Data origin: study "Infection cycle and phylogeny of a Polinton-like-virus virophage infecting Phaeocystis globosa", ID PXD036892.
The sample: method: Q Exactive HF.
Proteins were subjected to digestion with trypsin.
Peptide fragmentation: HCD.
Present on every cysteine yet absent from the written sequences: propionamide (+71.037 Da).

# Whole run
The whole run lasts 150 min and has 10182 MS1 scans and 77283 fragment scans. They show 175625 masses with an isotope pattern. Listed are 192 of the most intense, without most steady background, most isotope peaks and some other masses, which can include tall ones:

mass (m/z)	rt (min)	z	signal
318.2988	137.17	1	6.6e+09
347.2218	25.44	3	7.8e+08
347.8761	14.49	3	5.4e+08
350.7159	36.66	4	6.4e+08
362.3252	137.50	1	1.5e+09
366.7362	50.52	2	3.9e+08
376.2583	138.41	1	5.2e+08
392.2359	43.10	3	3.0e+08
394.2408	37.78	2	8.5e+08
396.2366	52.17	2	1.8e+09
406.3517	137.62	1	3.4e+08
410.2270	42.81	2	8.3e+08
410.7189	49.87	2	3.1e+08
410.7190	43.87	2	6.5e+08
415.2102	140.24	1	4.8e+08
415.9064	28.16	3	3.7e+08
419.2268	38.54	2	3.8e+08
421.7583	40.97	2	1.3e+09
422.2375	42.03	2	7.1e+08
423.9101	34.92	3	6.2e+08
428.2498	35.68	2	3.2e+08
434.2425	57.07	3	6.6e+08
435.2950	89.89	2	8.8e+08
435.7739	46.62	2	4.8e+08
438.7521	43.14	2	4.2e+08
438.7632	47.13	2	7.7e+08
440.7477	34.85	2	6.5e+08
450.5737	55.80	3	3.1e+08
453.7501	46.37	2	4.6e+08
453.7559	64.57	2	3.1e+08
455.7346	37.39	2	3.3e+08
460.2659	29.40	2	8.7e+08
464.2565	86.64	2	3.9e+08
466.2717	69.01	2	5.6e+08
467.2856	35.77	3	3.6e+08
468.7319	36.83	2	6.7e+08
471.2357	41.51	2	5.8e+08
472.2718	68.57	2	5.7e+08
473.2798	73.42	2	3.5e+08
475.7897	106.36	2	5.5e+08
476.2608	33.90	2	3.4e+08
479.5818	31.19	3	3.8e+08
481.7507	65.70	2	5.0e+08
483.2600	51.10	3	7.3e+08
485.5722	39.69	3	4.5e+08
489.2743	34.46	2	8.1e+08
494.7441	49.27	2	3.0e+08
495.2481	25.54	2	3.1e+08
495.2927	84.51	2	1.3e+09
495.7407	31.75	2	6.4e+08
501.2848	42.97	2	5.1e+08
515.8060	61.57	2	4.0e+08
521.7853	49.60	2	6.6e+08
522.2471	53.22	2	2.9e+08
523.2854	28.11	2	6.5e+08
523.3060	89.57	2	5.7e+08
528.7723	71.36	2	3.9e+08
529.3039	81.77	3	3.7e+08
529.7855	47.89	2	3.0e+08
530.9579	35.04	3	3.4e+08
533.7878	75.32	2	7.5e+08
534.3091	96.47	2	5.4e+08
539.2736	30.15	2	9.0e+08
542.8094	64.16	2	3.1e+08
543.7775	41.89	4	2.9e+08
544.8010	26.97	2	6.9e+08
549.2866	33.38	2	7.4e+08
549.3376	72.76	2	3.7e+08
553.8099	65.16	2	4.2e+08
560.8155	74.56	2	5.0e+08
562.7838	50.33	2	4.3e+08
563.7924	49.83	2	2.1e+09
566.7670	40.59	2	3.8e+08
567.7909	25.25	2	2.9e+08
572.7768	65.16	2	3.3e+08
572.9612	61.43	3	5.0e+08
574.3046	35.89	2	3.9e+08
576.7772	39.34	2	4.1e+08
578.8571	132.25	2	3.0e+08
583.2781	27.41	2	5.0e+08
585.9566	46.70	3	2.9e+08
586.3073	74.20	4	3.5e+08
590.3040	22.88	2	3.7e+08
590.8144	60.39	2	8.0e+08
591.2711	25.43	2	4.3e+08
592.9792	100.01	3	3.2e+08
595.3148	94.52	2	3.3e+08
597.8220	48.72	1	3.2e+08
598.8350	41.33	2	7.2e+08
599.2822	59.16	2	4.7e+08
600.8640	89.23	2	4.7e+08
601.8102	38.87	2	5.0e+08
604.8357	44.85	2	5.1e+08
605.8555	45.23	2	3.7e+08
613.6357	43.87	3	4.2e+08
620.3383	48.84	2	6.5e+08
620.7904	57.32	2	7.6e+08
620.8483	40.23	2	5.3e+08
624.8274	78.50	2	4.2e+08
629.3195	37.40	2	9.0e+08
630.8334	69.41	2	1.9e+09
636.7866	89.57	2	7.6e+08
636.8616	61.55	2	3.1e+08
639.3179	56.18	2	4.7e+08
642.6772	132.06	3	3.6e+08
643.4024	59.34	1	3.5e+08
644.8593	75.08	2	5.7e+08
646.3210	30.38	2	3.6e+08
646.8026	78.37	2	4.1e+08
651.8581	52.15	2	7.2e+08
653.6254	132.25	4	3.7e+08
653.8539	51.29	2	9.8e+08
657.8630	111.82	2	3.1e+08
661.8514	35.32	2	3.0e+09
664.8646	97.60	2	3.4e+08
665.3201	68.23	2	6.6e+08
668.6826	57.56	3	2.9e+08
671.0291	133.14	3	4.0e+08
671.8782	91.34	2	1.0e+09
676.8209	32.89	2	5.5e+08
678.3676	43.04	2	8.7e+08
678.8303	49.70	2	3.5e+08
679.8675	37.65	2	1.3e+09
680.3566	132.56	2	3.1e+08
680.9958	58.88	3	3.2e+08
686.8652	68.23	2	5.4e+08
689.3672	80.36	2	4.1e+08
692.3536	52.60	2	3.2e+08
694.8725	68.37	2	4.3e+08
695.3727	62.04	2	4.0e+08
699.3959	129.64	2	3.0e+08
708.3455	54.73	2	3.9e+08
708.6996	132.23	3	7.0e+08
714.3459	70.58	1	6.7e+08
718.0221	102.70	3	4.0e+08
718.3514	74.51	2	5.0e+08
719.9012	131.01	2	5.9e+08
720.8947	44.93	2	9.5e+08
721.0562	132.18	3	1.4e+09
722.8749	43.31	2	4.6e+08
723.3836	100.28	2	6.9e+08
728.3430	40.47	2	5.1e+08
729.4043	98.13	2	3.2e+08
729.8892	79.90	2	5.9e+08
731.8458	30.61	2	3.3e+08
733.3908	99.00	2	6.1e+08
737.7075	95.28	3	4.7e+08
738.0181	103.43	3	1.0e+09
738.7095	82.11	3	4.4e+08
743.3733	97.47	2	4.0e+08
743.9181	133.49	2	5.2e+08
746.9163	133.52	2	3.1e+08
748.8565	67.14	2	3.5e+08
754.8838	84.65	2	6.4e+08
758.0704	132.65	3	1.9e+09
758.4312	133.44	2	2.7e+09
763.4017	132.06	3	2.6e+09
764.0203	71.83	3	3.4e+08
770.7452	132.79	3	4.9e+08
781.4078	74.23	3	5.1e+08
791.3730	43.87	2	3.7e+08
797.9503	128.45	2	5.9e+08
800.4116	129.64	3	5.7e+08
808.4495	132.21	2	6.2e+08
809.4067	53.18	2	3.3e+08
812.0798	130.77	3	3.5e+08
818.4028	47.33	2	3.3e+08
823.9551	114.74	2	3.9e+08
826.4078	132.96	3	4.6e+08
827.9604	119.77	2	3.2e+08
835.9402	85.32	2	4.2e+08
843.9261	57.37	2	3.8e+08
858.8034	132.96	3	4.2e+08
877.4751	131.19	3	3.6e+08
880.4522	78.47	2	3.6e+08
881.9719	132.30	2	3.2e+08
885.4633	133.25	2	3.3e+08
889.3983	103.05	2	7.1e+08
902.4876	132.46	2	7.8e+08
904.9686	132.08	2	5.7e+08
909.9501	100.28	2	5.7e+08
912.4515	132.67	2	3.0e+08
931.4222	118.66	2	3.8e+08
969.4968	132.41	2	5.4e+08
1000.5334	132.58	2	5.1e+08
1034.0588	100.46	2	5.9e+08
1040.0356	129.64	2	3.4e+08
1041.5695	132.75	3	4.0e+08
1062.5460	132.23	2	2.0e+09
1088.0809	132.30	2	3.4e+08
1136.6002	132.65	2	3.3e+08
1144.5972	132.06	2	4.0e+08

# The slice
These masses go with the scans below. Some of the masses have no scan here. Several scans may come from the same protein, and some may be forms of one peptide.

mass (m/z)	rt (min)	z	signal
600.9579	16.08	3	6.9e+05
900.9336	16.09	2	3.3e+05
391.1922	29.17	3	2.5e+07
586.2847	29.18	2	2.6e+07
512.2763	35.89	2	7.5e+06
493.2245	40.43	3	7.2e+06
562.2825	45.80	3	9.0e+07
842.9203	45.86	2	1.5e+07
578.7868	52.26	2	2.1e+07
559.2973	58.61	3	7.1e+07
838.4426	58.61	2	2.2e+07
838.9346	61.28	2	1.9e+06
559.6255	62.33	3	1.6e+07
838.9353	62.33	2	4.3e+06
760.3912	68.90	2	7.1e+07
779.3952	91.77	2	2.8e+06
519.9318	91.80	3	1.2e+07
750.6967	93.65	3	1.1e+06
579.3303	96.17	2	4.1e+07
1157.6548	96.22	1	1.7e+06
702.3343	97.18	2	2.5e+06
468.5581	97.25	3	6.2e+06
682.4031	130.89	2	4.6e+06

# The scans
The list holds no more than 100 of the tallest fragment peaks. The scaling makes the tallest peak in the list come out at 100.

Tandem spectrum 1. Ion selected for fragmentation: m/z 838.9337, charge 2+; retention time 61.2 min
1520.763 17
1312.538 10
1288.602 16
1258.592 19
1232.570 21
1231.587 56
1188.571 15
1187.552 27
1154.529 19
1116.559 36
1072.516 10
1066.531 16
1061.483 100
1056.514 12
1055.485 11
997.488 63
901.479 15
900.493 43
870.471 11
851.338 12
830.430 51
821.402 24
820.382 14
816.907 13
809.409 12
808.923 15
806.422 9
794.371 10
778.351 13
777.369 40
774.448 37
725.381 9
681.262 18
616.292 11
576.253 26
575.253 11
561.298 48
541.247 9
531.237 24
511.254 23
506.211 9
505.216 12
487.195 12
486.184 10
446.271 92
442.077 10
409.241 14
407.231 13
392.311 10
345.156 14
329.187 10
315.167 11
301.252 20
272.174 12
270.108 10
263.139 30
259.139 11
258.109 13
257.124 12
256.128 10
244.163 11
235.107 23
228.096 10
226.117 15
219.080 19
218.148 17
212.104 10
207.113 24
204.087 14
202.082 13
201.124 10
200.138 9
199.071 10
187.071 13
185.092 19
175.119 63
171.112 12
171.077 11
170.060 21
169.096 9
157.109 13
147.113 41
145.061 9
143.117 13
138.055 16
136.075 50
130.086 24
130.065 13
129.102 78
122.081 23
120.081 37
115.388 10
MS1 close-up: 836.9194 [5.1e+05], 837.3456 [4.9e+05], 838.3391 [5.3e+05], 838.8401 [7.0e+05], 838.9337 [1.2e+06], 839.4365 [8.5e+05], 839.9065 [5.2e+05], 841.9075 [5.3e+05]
Matches:
#1 RGPLVVYDTDN[+0.9840]GITR | 0.99
Peak labels: {"imm(Y)": 136.075, "y_1-H2O": 157.109, "y_1": 175.119, "y_2-NH3": 259.139, "y_4": 446.271, "y_5": 561.298, "b_11(2+)": 616.292, "y_7": 777.369, "prec-NH3(2+)": 830.430, "b_8": 900.493, "y_9": 1055.485, "b_10": 1116.559, "y_10": 1154.529, "b_11": 1231.587, "b_12": 1288.602, "y_14": 1520.763}

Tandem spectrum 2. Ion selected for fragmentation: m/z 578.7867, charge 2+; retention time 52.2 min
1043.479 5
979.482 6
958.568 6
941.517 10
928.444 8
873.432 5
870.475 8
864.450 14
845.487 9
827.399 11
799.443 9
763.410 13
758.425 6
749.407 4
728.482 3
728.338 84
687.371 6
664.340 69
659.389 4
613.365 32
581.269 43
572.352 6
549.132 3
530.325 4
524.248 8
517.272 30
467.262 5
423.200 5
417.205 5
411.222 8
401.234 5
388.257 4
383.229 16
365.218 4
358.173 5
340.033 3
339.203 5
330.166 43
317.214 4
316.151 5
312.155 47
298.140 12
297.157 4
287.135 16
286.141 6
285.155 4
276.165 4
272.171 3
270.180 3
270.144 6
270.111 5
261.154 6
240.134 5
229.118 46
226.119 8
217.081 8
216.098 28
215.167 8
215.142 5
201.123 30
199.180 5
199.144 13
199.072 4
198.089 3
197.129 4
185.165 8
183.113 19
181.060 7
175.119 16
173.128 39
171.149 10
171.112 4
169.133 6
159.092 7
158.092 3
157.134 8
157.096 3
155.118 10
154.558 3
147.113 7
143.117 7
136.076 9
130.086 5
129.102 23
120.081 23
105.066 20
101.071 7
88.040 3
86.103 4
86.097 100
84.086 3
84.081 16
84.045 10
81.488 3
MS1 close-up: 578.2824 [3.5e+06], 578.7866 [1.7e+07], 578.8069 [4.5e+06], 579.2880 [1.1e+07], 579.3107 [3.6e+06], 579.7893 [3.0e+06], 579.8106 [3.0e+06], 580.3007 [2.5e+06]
Matches:
#1 LDTVFGTM[+15.9949]TR | 0.99
Peak labels: {"imm(L/I)": 86.097, "imm(D)": 88.040, "imm(F)": 120.081, "y_1-NH3": 158.092, "y_1": 175.119, "int DT-H2O": 199.072, "a_2": 201.123, "int DT": 217.081, "b_2": 229.118, "y_2": 276.165, "int DTV-H2O": 298.140, "b_3-H2O": 312.155, "int DTV": 316.151, "b_3": 330.166, "b_4-H2O": 411.222, "y_3": 423.200, "y_5-CH4SO": 517.272, "y_4": 524.248, "y_5": 581.269, "y_6-CH4SO": 664.340, "y_6": 728.338, "y_7-CH4SO": 763.410, "y_7": 827.399, "y_8-CH4SO": 864.450, "y_8": 928.444, "y_9-CH4SO": 979.482, "y_9": 1043.479}

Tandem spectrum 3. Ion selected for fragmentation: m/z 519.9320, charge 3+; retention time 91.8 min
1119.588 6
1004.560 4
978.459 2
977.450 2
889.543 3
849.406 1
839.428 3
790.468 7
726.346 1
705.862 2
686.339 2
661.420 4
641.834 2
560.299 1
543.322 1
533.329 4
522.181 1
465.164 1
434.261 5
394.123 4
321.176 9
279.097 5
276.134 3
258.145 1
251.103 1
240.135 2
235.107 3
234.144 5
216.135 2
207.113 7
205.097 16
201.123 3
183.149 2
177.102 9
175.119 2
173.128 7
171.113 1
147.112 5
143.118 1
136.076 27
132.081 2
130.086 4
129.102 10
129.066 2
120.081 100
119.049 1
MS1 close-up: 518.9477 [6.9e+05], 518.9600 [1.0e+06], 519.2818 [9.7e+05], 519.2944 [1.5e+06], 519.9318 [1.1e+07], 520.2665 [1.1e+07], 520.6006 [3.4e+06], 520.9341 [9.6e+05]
Matches:
#1 FGAYDDVEKVISSK | 0.99
Peak labels: {"imm(F)": 120.081, "int GA": 129.066, "y_1-H2O": 129.102, "y_1-NH3": 130.086, "imm(Y)": 136.076, "y_1": 147.112, "int IS-CO": 173.128, "a_2": 177.102, "int IS": 201.123, "b_2": 205.097, "int AY-CO": 207.113, "y_2-H2O": 216.135, "y_2": 234.144, "int AY": 235.107, "int EK-H2O": 240.135, "int YD-CO": 251.103, "int EK": 258.145, "b_3": 276.134, "int YD": 279.097, "y_3": 321.176, "int YDD": 394.123, "y_4": 434.261, "int AYDD": 465.164, "y_5": 533.329, "y_10(2+)": 560.299, "y_11(2+)": 641.834, "y_6": 661.420, "y_13(2+)": 705.862, "y_7": 790.468, "y_8": 889.543, "y_9": 1004.560, "y_10": 1119.588}

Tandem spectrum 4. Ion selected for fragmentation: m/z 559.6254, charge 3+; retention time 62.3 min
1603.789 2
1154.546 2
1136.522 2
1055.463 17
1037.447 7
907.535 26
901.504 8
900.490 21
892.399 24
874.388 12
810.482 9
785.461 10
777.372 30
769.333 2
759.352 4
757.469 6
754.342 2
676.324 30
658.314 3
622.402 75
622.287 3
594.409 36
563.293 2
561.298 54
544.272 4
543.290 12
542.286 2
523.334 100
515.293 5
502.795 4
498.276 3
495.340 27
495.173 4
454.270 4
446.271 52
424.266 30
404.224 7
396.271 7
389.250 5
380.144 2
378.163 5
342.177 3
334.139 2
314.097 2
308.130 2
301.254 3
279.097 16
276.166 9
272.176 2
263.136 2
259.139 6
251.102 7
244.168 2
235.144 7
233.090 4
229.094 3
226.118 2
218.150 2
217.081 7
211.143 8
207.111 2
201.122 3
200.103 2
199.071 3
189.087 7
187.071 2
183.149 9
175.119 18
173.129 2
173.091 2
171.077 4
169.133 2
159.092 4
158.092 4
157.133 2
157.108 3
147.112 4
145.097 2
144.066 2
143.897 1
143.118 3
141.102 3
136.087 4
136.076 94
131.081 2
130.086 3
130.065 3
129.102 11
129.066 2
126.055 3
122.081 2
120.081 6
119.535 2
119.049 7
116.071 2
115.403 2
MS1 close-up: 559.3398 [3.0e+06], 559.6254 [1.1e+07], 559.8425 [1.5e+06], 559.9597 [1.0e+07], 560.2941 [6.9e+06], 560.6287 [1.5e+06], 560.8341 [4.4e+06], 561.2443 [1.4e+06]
Same neutral mass as scan 1, in a different charge state. Shared peaks include that scan's b_8, y_1, y_4, y_5, y_7 and y_9.
Matches:
#1 RGPLVVYDTDN[+0.9840]GITR | 0.99
Peak labels: {"imm(Y)": 136.076, "y_1-H2O": 157.108, "y_1-NH3": 158.092, "y_1": 175.119, "int PL-CO": 183.149, "int DT-CO": 189.087, "int DT-H2O": 199.071, "int PL": 211.143, "int DT": 217.081, "int VY-CO": 235.144, "int YD-CO": 251.102, "y_2-NH3": 259.139, "int VY": 263.136, "y_2": 276.166, "int YD": 279.097, "int VYD": 378.163, "int YDT": 380.144, "y_3": 389.250, "a_4": 396.271, "b_4": 424.266, "y_4": 446.271, "int YDTD": 495.173, "a_5": 495.340, "b_5": 523.334, "y_5-H2O": 543.290, "y_5-NH3": 544.272, "y_5": 561.298, "a_6": 594.409, "b_6": 622.402, "y_6-H2O": 658.314, "y_6": 676.324, "a_7": 757.469, "y_7": 777.372, "b_7": 785.461, "y_8-H2O": 874.388, "y_8": 892.399, "b_8": 900.490, "y_9-H2O": 1037.447, "y_9": 1055.463, "y_10-H2O": 1136.522}

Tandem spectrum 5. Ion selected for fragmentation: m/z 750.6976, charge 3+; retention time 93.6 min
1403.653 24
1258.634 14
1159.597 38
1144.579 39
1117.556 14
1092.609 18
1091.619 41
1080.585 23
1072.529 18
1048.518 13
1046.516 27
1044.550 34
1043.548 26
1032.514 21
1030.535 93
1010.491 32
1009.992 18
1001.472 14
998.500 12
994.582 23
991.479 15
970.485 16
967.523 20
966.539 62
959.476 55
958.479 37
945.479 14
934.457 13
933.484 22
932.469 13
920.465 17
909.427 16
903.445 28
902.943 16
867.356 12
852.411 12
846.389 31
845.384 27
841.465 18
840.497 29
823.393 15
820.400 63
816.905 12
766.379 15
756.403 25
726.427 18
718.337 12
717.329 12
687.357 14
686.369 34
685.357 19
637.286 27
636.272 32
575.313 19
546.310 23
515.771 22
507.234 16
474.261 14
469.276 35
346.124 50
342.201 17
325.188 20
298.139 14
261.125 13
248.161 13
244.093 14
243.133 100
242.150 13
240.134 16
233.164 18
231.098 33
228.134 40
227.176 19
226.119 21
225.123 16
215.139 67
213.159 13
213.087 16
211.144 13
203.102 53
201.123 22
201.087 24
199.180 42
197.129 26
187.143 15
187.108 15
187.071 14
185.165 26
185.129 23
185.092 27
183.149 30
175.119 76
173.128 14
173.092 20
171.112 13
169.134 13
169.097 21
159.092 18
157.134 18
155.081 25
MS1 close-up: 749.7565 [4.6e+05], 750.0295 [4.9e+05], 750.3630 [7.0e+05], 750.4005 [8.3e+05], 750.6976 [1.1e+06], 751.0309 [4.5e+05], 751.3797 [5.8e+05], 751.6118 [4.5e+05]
Matches:
#1 TEDVTATKGNDFEDYFLKR via the M+1 peak | 0.99
Peak labels: {"y_1": 175.119, "a_2": 203.102, "b_2-H2O": 213.087, "b_2": 231.098, "b_3": 346.124, "b_7": 718.337, "y_5": 726.427, "y_12(2+)": 766.379, "y_13(2+)": 816.905, "y_6": 841.465, "y_14(2+)": 852.411, "y_15(2+)": 902.943, "b_9": 903.445, "y_7": 970.485, "y_17-NH3(2+)": 1001.472, "y_17(2+)": 1009.992, "y_17(2+) iso1": 1010.491, "y_8": 1117.556, "y_11": 1403.653}

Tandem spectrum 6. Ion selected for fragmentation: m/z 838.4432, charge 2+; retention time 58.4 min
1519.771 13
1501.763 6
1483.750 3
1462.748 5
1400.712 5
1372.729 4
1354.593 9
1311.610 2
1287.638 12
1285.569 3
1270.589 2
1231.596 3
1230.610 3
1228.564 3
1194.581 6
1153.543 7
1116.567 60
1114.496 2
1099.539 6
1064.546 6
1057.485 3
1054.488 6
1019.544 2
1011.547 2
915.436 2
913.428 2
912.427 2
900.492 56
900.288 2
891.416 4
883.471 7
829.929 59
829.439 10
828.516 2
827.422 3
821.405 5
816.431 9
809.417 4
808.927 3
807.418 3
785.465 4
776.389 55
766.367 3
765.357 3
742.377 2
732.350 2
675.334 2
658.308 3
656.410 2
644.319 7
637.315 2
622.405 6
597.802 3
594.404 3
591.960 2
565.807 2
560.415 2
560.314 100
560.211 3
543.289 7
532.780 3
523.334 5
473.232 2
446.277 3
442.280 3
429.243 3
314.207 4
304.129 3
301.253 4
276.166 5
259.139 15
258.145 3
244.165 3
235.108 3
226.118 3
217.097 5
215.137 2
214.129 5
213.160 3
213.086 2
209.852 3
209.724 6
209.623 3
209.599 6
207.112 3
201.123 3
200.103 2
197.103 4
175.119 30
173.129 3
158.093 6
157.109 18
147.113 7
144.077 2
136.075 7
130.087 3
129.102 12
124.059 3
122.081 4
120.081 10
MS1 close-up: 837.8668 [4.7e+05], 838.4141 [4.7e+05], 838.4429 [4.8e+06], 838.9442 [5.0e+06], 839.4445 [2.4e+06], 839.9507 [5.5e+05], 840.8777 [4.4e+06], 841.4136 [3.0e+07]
Relative to scan 1, this peptide measures about 0.98 Da lighter. Recurring here: that scan's b_8, b_10 and y_1. Moved by the same mass: scan 1's b_11 to 1230.610, b_12 to 1287.638, y_5 to 560.314, y_7 to 776.389, y_10 to 1153.543.
Matches:
#1 RGPLVVYDTDNGITR | 0.99
Peak labels: {"imm(Y)": 136.075, "y_1-H2O": 157.109, "y_1-NH3": 158.093, "y_1": 175.119, "b_2-NH3": 197.103, "int LV": 213.160, "b_2": 214.129, "int IT": 215.137, "y_2-NH3": 259.139, "y_2": 276.166, "y_4-NH3": 429.243, "b_5": 523.334, "y_5-NH3": 543.289, "y_5": 560.314, "a_6": 594.404, "b_6": 622.405, "b_12(2+)": 644.319, "y_6-NH3": 658.308, "b_14-H2O(2+)": 742.377, "y_7": 776.389, "b_7": 785.465, "prec-H2O(2+)": 829.439, "prec-NH3(2+)": 829.929, "b_8-NH3": 883.471, "y_8": 891.416, "b_8": 900.492, "b_10-NH3": 1099.539, "b_10": 1116.567, "y_10": 1153.543, "b_11": 1230.610, "b_12": 1287.638, "a_13": 1372.729, "b_13": 1400.712, "y_13": 1462.748, "b_14-H2O": 1483.750, "b_14": 1501.763, "y_14": 1519.771}

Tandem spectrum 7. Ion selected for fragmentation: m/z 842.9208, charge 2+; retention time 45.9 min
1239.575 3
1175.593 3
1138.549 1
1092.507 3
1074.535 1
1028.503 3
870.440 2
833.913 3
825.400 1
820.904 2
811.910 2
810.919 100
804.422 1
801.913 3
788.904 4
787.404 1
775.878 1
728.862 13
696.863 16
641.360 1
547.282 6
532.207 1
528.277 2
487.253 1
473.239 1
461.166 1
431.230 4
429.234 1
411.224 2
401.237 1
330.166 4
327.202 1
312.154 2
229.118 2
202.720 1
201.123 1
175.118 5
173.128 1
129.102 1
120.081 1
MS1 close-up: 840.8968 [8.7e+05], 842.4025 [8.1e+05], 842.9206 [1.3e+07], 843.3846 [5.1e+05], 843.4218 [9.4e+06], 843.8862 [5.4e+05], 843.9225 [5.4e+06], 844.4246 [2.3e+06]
Against scan 2, the neutral mass is about 528.27 Da heavier. Recurring here: scan 2's b_2, b_3 and y_1. Shifted by that mass: scan 2's y_2 to 804.422 (y_7 here).
Matches:
#1 LDTVFGTM[+15.9949]TRPSSTR | 0.90
Peak labels: {"imm(F)": 120.081, "y_1": 175.118, "a_2": 201.123, "b_2": 229.118, "b_3-H2O": 312.154, "b_3": 330.166, "a_4": 401.237, "b_4-H2O": 411.224, "b_4": 429.234, "y_5": 547.282, "y_13-CH4SO(2+)": 696.863, "y_13(2+)": 728.862, "y_7-NH3": 787.404, "y_7": 804.422, "prec-CH4SO(2+)": 810.919, "prec-H2O(2+)": 833.913, "y_10-NH3": 1092.507, "b_10": 1138.549, "y_11-NH3": 1239.575}

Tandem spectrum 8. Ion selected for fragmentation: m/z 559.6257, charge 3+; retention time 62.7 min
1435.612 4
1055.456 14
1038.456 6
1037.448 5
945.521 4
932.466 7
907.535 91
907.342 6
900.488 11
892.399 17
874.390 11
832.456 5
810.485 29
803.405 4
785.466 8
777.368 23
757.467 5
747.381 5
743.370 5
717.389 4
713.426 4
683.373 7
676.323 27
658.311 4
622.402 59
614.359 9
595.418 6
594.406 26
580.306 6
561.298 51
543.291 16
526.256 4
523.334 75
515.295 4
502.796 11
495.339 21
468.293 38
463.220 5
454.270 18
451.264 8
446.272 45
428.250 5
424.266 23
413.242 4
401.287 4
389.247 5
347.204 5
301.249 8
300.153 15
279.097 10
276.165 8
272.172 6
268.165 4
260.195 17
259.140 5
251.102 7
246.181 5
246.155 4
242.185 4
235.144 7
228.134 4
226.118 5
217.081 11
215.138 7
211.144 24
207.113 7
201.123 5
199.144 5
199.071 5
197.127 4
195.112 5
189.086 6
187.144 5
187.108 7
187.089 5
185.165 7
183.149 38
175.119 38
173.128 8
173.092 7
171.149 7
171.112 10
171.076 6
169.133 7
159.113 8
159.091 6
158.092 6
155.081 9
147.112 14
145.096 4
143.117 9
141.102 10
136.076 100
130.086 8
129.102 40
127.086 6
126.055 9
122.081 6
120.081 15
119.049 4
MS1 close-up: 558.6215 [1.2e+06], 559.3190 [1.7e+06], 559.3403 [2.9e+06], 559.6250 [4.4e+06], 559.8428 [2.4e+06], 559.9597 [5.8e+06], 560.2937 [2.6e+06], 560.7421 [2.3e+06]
Same precursor as scan 4 and at about the same time. Shared peaks include that scan's y_2, y_3, y_4, y_5, y_6, y_7, y_8 and y_9.
Matches:
#1 RGPLVVYDTDN[+0.9840]GITR | 0.99
Peak labels: {"int GP-CO": 127.086, "imm(Y)": 136.076, "int GI-CO": 143.117, "int GP": 155.081, "y_1-NH3": 158.092, "int GI": 171.112, "int VV-CO": 171.149, "y_1": 175.119, "int PL-CO": 183.149, "int IT-CO": 187.144, "int DT-CO": 189.086, "int IT-H2O": 197.127, "int DT-H2O": 199.071, "int VV": 199.144, "int PL": 211.144, "int IT": 215.138, "int DT": 217.081, "int YD-CO": 251.102, "y_2-NH3": 259.140, "int GPL": 268.165, "y_2": 276.165, "int YD": 279.097, "y_3": 389.247, "b_4": 424.266, "y_4": 446.272, "a_5": 495.339, "b_5": 523.334, "y_5-H2O": 543.291, "y_5": 561.298, "a_6": 594.406, "b_6": 622.402, "y_6-H2O": 658.311, "y_6": 676.323, "b_14-NH3(2+)": 743.370, "a_7": 757.467, "y_7": 777.368, "b_7": 785.466, "y_8-H2O": 874.390, "y_8": 892.399, "b_8": 900.488, "y_9-H2O": 1037.448, "y_9-H2O iso1": 1038.456, "y_9": 1055.456}

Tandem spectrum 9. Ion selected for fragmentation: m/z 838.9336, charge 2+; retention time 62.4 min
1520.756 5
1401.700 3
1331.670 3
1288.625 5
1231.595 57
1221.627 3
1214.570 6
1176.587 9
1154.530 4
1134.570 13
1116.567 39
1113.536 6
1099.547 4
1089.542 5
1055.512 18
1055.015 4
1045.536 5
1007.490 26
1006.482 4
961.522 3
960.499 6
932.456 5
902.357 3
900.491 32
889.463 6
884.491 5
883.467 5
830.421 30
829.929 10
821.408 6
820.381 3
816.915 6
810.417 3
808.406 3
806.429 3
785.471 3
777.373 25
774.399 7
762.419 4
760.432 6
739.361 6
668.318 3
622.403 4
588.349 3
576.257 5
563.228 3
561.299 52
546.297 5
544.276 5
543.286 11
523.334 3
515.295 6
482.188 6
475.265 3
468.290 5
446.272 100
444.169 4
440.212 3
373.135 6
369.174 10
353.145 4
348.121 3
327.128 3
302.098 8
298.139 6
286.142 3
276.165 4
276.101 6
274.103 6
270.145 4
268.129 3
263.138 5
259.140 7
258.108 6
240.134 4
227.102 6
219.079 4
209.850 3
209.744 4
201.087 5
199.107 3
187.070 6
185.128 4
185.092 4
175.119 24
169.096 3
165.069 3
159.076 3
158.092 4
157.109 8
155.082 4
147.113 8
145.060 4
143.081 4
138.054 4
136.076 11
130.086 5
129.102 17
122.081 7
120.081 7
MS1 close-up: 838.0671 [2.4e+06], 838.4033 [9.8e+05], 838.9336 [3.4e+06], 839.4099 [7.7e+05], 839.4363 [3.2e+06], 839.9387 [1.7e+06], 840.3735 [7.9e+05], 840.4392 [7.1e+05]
Same precursor as scan 1. Recurring here: scan 1's b_11, b_12, y_1, y_4, y_5, y_7, y_10 and y_14.
Matches:
#1 RGPLVVYDTDN[+0.9840]GITR | 0.99
Peak labels: {"imm(Y)": 136.076, "int GP": 155.082, "y_1-H2O": 157.109, "y_1-NH3": 158.092, "y_1": 175.119, "y_2-NH3": 259.140, "int VY": 263.138, "y_2": 276.165, "int N[+0.9840]GI": 286.142, "y_4": 446.272, "b_5": 523.334, "y_5-H2O": 543.286, "y_5-NH3": 544.276, "y_5": 561.299, "b_6": 622.403, "y_7": 777.373, "b_7": 785.471, "prec-H2O(2+)": 829.929, "prec-NH3(2+)": 830.421, "b_8-NH3": 883.467, "b_8": 900.491, "b_10-NH3": 1099.547, "b_10": 1116.567, "y_10": 1154.530, "b_11-NH3": 1214.570, "b_11": 1231.595, "b_12": 1288.625, "b_13": 1401.700, "y_14": 1520.756}

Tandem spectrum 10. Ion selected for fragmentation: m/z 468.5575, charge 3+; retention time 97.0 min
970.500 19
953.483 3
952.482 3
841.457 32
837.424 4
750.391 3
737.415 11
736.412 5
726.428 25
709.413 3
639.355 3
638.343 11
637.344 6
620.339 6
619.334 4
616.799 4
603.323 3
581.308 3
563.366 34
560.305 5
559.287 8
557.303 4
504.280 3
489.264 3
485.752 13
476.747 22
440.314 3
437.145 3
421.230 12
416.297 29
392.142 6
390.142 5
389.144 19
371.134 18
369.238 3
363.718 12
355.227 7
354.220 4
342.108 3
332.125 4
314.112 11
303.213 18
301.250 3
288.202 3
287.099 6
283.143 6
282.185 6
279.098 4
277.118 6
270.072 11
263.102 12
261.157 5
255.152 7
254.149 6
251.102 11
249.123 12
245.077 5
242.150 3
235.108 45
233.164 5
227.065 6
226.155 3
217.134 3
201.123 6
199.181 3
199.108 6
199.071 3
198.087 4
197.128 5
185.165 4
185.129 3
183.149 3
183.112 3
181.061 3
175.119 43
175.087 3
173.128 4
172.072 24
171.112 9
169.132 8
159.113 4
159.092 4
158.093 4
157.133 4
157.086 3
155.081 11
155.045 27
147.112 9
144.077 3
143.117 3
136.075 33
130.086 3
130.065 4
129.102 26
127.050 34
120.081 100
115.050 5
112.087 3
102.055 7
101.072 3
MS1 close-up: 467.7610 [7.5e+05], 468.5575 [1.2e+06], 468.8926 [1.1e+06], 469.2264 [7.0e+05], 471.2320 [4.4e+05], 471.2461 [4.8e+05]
Matches:
#1 GNDFEDYFLKR | 0.99
Peak labels: {"imm(E)": 102.055, "imm(R-NH3)": 112.087, "imm(F)": 120.081, "imm(Y)": 136.075, "a_2": 144.077, "b_2-NH3": 155.045, "y_1-NH3": 158.093, "b_2": 172.072, "y_1": 175.119, "int ED-H2O": 227.065, "int FL-CO": 233.164, "int DF-CO": 235.108, "int ED": 245.077, "int FE-CO": 249.123, "int DY-CO": 251.102, "int FL": 261.157, "int DF": 263.102, "b_3-NH3": 270.072, "int FE": 277.118, "int DY": 279.098, "y_4(2+)": 282.185, "b_3": 287.099, "y_2": 303.213, "y_5(2+)": 363.718, "int DFE": 392.142, "y_3": 416.297, "y_6(2+)": 421.230, "y_7-H2O(2+)": 476.747, "y_7(2+)": 485.752, "y_8(2+)": 559.287, "y_4": 563.366, "y_9(2+)": 616.799, "y_5": 726.428, "y_6": 841.457, "y_7-H2O": 952.482, "y_7-H2O iso1": 953.483, "y_7": 970.500}

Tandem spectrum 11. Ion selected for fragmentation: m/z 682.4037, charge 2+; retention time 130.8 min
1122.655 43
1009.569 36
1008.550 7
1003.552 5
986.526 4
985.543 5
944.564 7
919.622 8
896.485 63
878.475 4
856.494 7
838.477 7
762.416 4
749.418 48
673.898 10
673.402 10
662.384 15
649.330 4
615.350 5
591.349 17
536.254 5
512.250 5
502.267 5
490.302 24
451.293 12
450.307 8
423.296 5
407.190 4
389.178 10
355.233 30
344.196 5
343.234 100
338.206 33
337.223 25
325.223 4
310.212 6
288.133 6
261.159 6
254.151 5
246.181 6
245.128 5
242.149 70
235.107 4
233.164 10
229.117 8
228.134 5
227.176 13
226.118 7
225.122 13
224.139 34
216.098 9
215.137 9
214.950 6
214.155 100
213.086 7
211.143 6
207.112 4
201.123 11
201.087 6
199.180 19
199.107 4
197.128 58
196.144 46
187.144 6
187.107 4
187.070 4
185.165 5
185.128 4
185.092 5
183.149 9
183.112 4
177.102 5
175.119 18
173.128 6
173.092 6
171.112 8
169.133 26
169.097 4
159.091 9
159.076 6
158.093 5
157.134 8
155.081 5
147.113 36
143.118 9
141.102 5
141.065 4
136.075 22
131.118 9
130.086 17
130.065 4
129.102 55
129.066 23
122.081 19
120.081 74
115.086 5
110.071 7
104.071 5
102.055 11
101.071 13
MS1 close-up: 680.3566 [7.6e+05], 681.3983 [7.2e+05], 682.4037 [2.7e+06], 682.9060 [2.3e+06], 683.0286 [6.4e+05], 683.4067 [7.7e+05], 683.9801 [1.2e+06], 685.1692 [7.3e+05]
Matches:
#1 QILLFSATFPVK | 0.99
Peak labels: {"a_1": 101.071, "imm(F)": 120.081, "y_1-H2O": 129.102, "y_1-NH3": 130.086, "int SA-H2O": 141.065, "y_1": 147.113, "int AT-H2O": 155.081, "int SA": 159.076, "int PV-CO": 169.133, "int AT": 173.092, "int PV": 197.128, "int IL-CO": 199.180, "int FS-CO": 207.112, "a_2": 214.155, "b_2-H2O": 224.139, "b_2-NH3": 225.122, "int IL": 227.176, "int LF-CO": 233.164, "int FS": 235.107, "b_2": 242.149, "int FP": 245.128, "y_2": 246.181, "int LF": 261.159, "y_3-H2O": 325.223, "b_3-H2O": 337.223, "b_3-NH3": 338.206, "y_3": 343.234, "int FPV": 344.196, "b_3": 355.233, "int FSAT": 407.190, "b_4-H2O": 450.307, "b_4-NH3": 451.293, "y_4": 490.302, "y_5": 591.349, "y_6": 662.384, "prec-H2O(2+)": 673.402, "prec-H2O(2+) iso1": 673.898, "y_7": 749.418, "b_8-H2O": 856.494, "y_8-H2O": 878.475, "y_8": 896.485, "b_9-H2O": 1003.552, "y_9": 1009.569, "y_10": 1122.655}

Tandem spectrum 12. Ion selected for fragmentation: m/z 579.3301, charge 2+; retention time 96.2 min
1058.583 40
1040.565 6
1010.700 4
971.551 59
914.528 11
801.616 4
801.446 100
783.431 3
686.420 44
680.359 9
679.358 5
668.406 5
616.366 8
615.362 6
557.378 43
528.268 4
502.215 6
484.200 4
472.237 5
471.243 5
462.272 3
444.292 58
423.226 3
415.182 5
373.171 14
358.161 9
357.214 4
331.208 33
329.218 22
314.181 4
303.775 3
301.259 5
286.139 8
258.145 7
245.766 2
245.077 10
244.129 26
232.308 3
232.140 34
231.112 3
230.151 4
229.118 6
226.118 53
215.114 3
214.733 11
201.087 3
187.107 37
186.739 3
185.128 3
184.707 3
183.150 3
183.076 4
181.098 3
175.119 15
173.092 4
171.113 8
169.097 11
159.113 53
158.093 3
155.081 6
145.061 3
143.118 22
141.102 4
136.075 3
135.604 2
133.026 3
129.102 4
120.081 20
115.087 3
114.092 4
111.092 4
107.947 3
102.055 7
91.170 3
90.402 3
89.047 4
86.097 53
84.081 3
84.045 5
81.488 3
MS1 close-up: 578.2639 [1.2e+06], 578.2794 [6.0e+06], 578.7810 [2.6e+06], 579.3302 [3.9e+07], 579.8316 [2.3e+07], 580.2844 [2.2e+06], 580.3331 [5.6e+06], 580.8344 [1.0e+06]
Matches:
#1 VSGLDEILVGR | 0.99
Peak labels: {"imm(E-H2O)": 84.045, "imm(L/I)": 86.097, "imm(E)": 102.055, "int GL-CO": 143.118, "int SG": 145.061, "y_1-NH3": 158.093, "a_2": 159.113, "b_2-H2O": 169.097, "int GL": 171.113, "y_1": 175.119, "b_2": 187.107, "y_2-NH3": 215.114, "b_3-H2O": 226.118, "int LD": 229.118, "y_2": 232.140, "b_3": 244.129, "int DE": 245.077, "int SGL": 258.145, "int GLD": 286.139, "y_3-NH3": 314.181, "a_4": 329.218, "y_3": 331.208, "b_4": 357.214, "int LDE": 358.161, "int SGLD": 373.171, "int GLDE": 415.182, "y_4": 444.292, "int LDEI": 471.243, "b_5": 472.237, "y_5": 557.378, "y_6-H2O": 668.406, "y_6": 686.420, "y_7-H2O": 783.431, "y_7": 801.446, "y_8": 914.528, "y_9": 971.551, "y_10-H2O": 1040.565, "y_10": 1058.583}

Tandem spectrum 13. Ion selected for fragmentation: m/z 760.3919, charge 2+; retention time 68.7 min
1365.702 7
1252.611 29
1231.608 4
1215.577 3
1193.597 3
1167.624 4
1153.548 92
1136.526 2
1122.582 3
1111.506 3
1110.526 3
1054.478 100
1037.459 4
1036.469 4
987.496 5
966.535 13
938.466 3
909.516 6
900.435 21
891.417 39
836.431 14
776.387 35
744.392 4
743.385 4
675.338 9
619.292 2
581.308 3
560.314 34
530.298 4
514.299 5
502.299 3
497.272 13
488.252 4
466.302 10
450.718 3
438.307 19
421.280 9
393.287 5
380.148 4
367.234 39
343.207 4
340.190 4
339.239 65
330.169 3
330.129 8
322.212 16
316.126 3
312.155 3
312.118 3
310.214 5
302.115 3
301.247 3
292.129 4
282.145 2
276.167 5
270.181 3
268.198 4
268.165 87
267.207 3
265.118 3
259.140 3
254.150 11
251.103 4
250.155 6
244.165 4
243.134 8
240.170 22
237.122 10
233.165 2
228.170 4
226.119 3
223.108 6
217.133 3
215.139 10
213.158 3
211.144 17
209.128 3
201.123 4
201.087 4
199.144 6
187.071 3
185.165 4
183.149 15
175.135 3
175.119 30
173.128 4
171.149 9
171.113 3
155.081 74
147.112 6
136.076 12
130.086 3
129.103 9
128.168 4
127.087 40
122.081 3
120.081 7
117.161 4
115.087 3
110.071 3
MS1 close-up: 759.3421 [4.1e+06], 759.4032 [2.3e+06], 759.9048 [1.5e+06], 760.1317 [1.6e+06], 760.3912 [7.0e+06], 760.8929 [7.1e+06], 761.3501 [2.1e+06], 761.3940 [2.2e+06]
Relative to scan 6, this peptide measures about 156.10 Da lighter. Recurring here: that scan's y_1, y_2, y_5, y_7, y_8 and y_10. Shifted by that mass: scan 6's b_5 to 367.234 (b_4 here), b_6 to 466.302 (b_5 here), b_8 to 744.392 (b_7 here).
Matches:
#1 GPLVVYDTDNGITR | 0.99
Peak labels: {"a_2": 127.087, "imm(Y)": 136.076, "b_2": 155.081, "int GI": 171.113, "int VV-CO": 171.149, "y_1": 175.119, "int PL-CO": 183.149, "int LV-CO": 185.165, "int VV": 199.144, "int PL": 211.144, "int LV": 213.158, "int IT": 215.139, "a_3": 240.170, "b_3-H2O": 250.155, "y_2-NH3": 259.140, "b_3": 268.165, "y_2": 276.167, "int PLV": 310.214, "a_4": 339.239, "b_4": 367.234, "int YDT": 380.148, "a_5": 438.307, "b_5": 466.302, "y_5": 560.314, "y_6": 675.338, "b_7": 744.392, "y_7": 776.387, "y_8": 891.417, "y_9-H2O": 1036.469, "y_9-NH3": 1037.459, "y_9": 1054.478, "y_10-NH3": 1136.526, "y_10": 1153.548, "y_11": 1252.611, "y_12": 1365.702}

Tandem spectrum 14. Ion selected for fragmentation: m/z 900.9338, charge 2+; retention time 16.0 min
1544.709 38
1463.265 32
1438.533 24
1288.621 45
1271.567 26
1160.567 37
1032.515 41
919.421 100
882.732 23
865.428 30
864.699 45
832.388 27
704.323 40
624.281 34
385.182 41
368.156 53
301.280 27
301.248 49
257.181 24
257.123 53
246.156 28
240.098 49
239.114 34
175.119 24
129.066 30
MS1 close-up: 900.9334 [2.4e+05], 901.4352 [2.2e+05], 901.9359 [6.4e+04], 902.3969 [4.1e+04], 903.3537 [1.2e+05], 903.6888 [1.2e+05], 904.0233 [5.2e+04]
Matches:
#1 QQQQQQLSQNENTAR | 0.99
Peak labels: {"y_1": 175.119, "b_2-H2O": 239.114, "b_2-NH3": 240.098, "y_2": 246.156, "b_2": 257.123, "b_3-NH3": 368.156, "b_3": 385.182, "b_5-NH3": 624.281, "y_6": 704.323, "y_7": 832.388, "b_7-NH3": 865.428, "y_8": 919.421, "y_9": 1032.515, "y_10": 1160.567, "y_11": 1288.621}

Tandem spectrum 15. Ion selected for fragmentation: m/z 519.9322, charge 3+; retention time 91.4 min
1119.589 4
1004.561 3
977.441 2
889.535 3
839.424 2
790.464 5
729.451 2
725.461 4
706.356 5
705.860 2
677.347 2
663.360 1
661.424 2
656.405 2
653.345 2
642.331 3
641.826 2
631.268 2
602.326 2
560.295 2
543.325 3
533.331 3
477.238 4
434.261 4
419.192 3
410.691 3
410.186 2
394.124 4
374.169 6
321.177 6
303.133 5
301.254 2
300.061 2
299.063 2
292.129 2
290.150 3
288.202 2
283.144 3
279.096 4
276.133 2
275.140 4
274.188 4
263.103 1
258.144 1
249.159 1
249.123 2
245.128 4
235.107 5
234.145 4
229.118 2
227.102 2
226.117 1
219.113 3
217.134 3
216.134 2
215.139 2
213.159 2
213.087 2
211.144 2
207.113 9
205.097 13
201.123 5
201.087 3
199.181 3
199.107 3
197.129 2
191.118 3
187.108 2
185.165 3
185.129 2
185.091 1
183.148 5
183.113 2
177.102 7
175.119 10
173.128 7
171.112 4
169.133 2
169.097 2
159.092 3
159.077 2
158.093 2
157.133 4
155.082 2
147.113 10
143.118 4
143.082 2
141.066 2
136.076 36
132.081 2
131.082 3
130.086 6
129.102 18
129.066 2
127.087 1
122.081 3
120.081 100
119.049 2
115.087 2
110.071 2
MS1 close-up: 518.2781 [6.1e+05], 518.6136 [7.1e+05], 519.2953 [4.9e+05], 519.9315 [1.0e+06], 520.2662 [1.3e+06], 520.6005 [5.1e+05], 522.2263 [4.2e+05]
Same precursor as scan 3 and at about the same time. Shared peaks include that scan's y_6, y_7, y_8, y_9, y_10, y_10(2+), y_11(2+) and y_13(2+).
Matches:
#1 FGAYDDVEKVISSK | 0.99
Peak labels: {"imm(F)": 120.081, "int GA": 129.066, "y_1-H2O": 129.102, "y_1-NH3": 130.086, "imm(Y)": 136.076, "y_1": 147.113, "int IS-CO": 173.128, "a_2": 177.102, "int IS-H2O": 183.113, "int VI-CO": 185.165, "int IS": 201.123, "b_2": 205.097, "int AY-CO": 207.113, "int VI": 213.159, "y_2-H2O": 216.134, "int VE": 229.118, "y_2": 234.145, "int AY": 235.107, "int EK": 258.144, "b_3": 276.133, "int YD": 279.096, "int GAY": 292.129, "y_3": 321.177, "int YDD": 394.124, "y_4": 434.261, "y_5": 533.331, "y_10(2+)": 560.295, "y_11(2+)": 641.826, "y_11(2+) iso1": 642.331, "y_6": 661.424, "y_12(2+)": 677.347, "y_13(2+)": 705.860, "y_7": 790.464, "y_8": 889.535, "y_9": 1004.561, "y_10": 1119.589}

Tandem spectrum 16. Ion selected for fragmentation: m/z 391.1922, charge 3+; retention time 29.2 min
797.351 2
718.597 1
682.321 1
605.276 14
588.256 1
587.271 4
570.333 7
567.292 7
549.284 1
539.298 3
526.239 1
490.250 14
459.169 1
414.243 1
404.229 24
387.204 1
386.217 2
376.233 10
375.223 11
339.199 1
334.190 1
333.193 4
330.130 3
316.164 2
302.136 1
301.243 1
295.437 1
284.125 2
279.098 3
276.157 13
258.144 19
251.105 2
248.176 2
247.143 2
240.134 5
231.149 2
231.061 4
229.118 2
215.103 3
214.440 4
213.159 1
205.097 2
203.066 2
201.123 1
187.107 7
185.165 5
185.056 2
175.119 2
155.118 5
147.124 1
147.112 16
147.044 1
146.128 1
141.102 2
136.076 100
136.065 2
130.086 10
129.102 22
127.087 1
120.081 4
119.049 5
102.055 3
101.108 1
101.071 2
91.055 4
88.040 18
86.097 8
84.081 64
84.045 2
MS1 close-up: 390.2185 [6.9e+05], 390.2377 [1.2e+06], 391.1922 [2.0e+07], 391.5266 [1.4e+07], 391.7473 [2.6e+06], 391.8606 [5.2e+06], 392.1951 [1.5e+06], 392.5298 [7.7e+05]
Matches:
#1 KFGAYDDVEK | 0.99
Peak labels: {"imm(E-H2O)": 84.045, "imm(K-NH3)": 84.081, "imm(D)": 88.040, "a_1": 101.108, "imm(E)": 102.055, "imm(F)": 120.081, "y_1-H2O": 129.102, "y_1-NH3": 130.086, "imm(Y)": 136.076, "y_1": 147.112, "int DV-CO": 187.107, "int VE-CO": 201.123, "int DD-CO": 203.066, "int FG": 205.097, "int DV": 215.103, "int VE": 229.118, "int DD": 231.061, "a_2": 248.176, "int YD-CO": 251.105, "y_2-H2O": 258.144, "y_2": 276.157, "int YD": 279.098, "b_3-NH3": 316.164, "int DDV": 330.130, "b_3": 333.193, "y_3": 375.223, "a_4": 376.233, "b_4-H2O": 386.217, "b_4-NH3": 387.204, "b_4": 404.229, "int DDVE": 459.169, "y_4": 490.250, "a_5": 539.298, "b_5-H2O": 549.284, "b_5": 567.292, "y_5-H2O": 587.271, "y_5-NH3": 588.256, "y_5": 605.276, "b_6": 682.321, "b_7": 797.351}

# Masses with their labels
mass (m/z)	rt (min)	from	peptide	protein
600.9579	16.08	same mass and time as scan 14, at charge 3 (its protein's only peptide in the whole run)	QQQQQQLSQNENTAR	RING-type E3 ubiquitin transferase (A0A7S0HCS4) (rests on one peptide)
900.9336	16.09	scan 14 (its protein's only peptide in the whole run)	QQQQQQLSQNENTAR	RING-type E3 ubiquitin transferase (A0A7S0HCS4) (rests on one peptide)
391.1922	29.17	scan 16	KFGAYDDVEK	Large ribosomal subunit protein uL4 C-terminal domain-containing protein (A0A7S0EDW9)
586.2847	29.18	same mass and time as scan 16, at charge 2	KFGAYDDVEK	Large ribosomal subunit protein uL4 C-terminal domain-containing protein (A0A7S0EDW9)
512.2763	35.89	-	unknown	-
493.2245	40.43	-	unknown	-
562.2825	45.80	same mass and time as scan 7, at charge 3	LDTVFGTM[+15.9949]TRPSSTR	Large ribosomal subunit protein uL4 C-terminal domain-containing protein (A0A7S0EDW9)
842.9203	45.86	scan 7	LDTVFGTM[+15.9949]TRPSSTR	Large ribosomal subunit protein uL4 C-terminal domain-containing protein (A0A7S0EDW9)
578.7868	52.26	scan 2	LDTVFGTM[+15.9949]TR	Large ribosomal subunit protein uL4 C-terminal domain-containing protein (A0A7S0EDW9)
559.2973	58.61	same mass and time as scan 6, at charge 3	RGPLVVYDTDNGITR	Large ribosomal subunit protein uL4 C-terminal domain-containing protein (A0A7S0EDW9)
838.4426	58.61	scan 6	RGPLVVYDTDNGITR	Large ribosomal subunit protein uL4 C-terminal domain-containing protein (A0A7S0EDW9)
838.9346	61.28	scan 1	RGPLVVYDTDN[+0.9840]GITR	Large ribosomal subunit protein uL4 C-terminal domain-containing protein (A0A7S0EDW9)
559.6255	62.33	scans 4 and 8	RGPLVVYDTDN[+0.9840]GITR	Large ribosomal subunit protein uL4 C-terminal domain-containing protein (A0A7S0EDW9)
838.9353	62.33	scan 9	RGPLVVYDTDN[+0.9840]GITR	Large ribosomal subunit protein uL4 C-terminal domain-containing protein (A0A7S0EDW9)
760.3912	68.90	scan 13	GPLVVYDTDNGITR	Large ribosomal subunit protein uL4 C-terminal domain-containing protein (A0A7S0EDW9)
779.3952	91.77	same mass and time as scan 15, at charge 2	FGAYDDVEKVISSK	Large ribosomal subunit protein uL4 C-terminal domain-containing protein (A0A7S0EDW9)
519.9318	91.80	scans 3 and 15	FGAYDDVEKVISSK	Large ribosomal subunit protein uL4 C-terminal domain-containing protein (A0A7S0EDW9)
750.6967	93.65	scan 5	TEDVTATKGNDFEDYFLKR via the M+1 peak	RNA helicase (A0A7S0E439)
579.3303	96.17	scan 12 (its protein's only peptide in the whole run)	VSGLDEILVGR	Semialdehyde dehydrogenase dimerisation domain-containing protein (A0A6T7TWS6) (rests on one peptide)
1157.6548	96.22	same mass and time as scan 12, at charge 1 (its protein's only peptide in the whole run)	VSGLDEILVGR	Semialdehyde dehydrogenase dimerisation domain-containing protein (A0A6T7TWS6) (rests on one peptide)
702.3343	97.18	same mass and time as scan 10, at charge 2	GNDFEDYFLKR	RNA helicase (A0A7S0E439)
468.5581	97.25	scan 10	GNDFEDYFLKR	RNA helicase (A0A7S0E439)
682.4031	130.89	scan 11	QILLFSATFPVK	RNA helicase (A0A7S0E439)

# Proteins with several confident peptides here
- Scans 1, 2, 3, 4, 6, 7, 8, 9, 13, 15 and 16: 6 peptides of Large ribosomal subunit protein uL4 C-terminal domain-containing protein (PANT1444_LOCUS7470, A0A7S0EDW9, Phaeocystis antarctica). These scans cover residues 171-185, 203-217 and 258-272 of its 387 residues.
- Scans 5, 10 and 11: 3 peptides of RNA helicase (PANT1444_LOCUS2708, A0A7S0E439, Phaeocystis antarctica). These scans cover residues 68-86 and 252-263 of its 448 residues.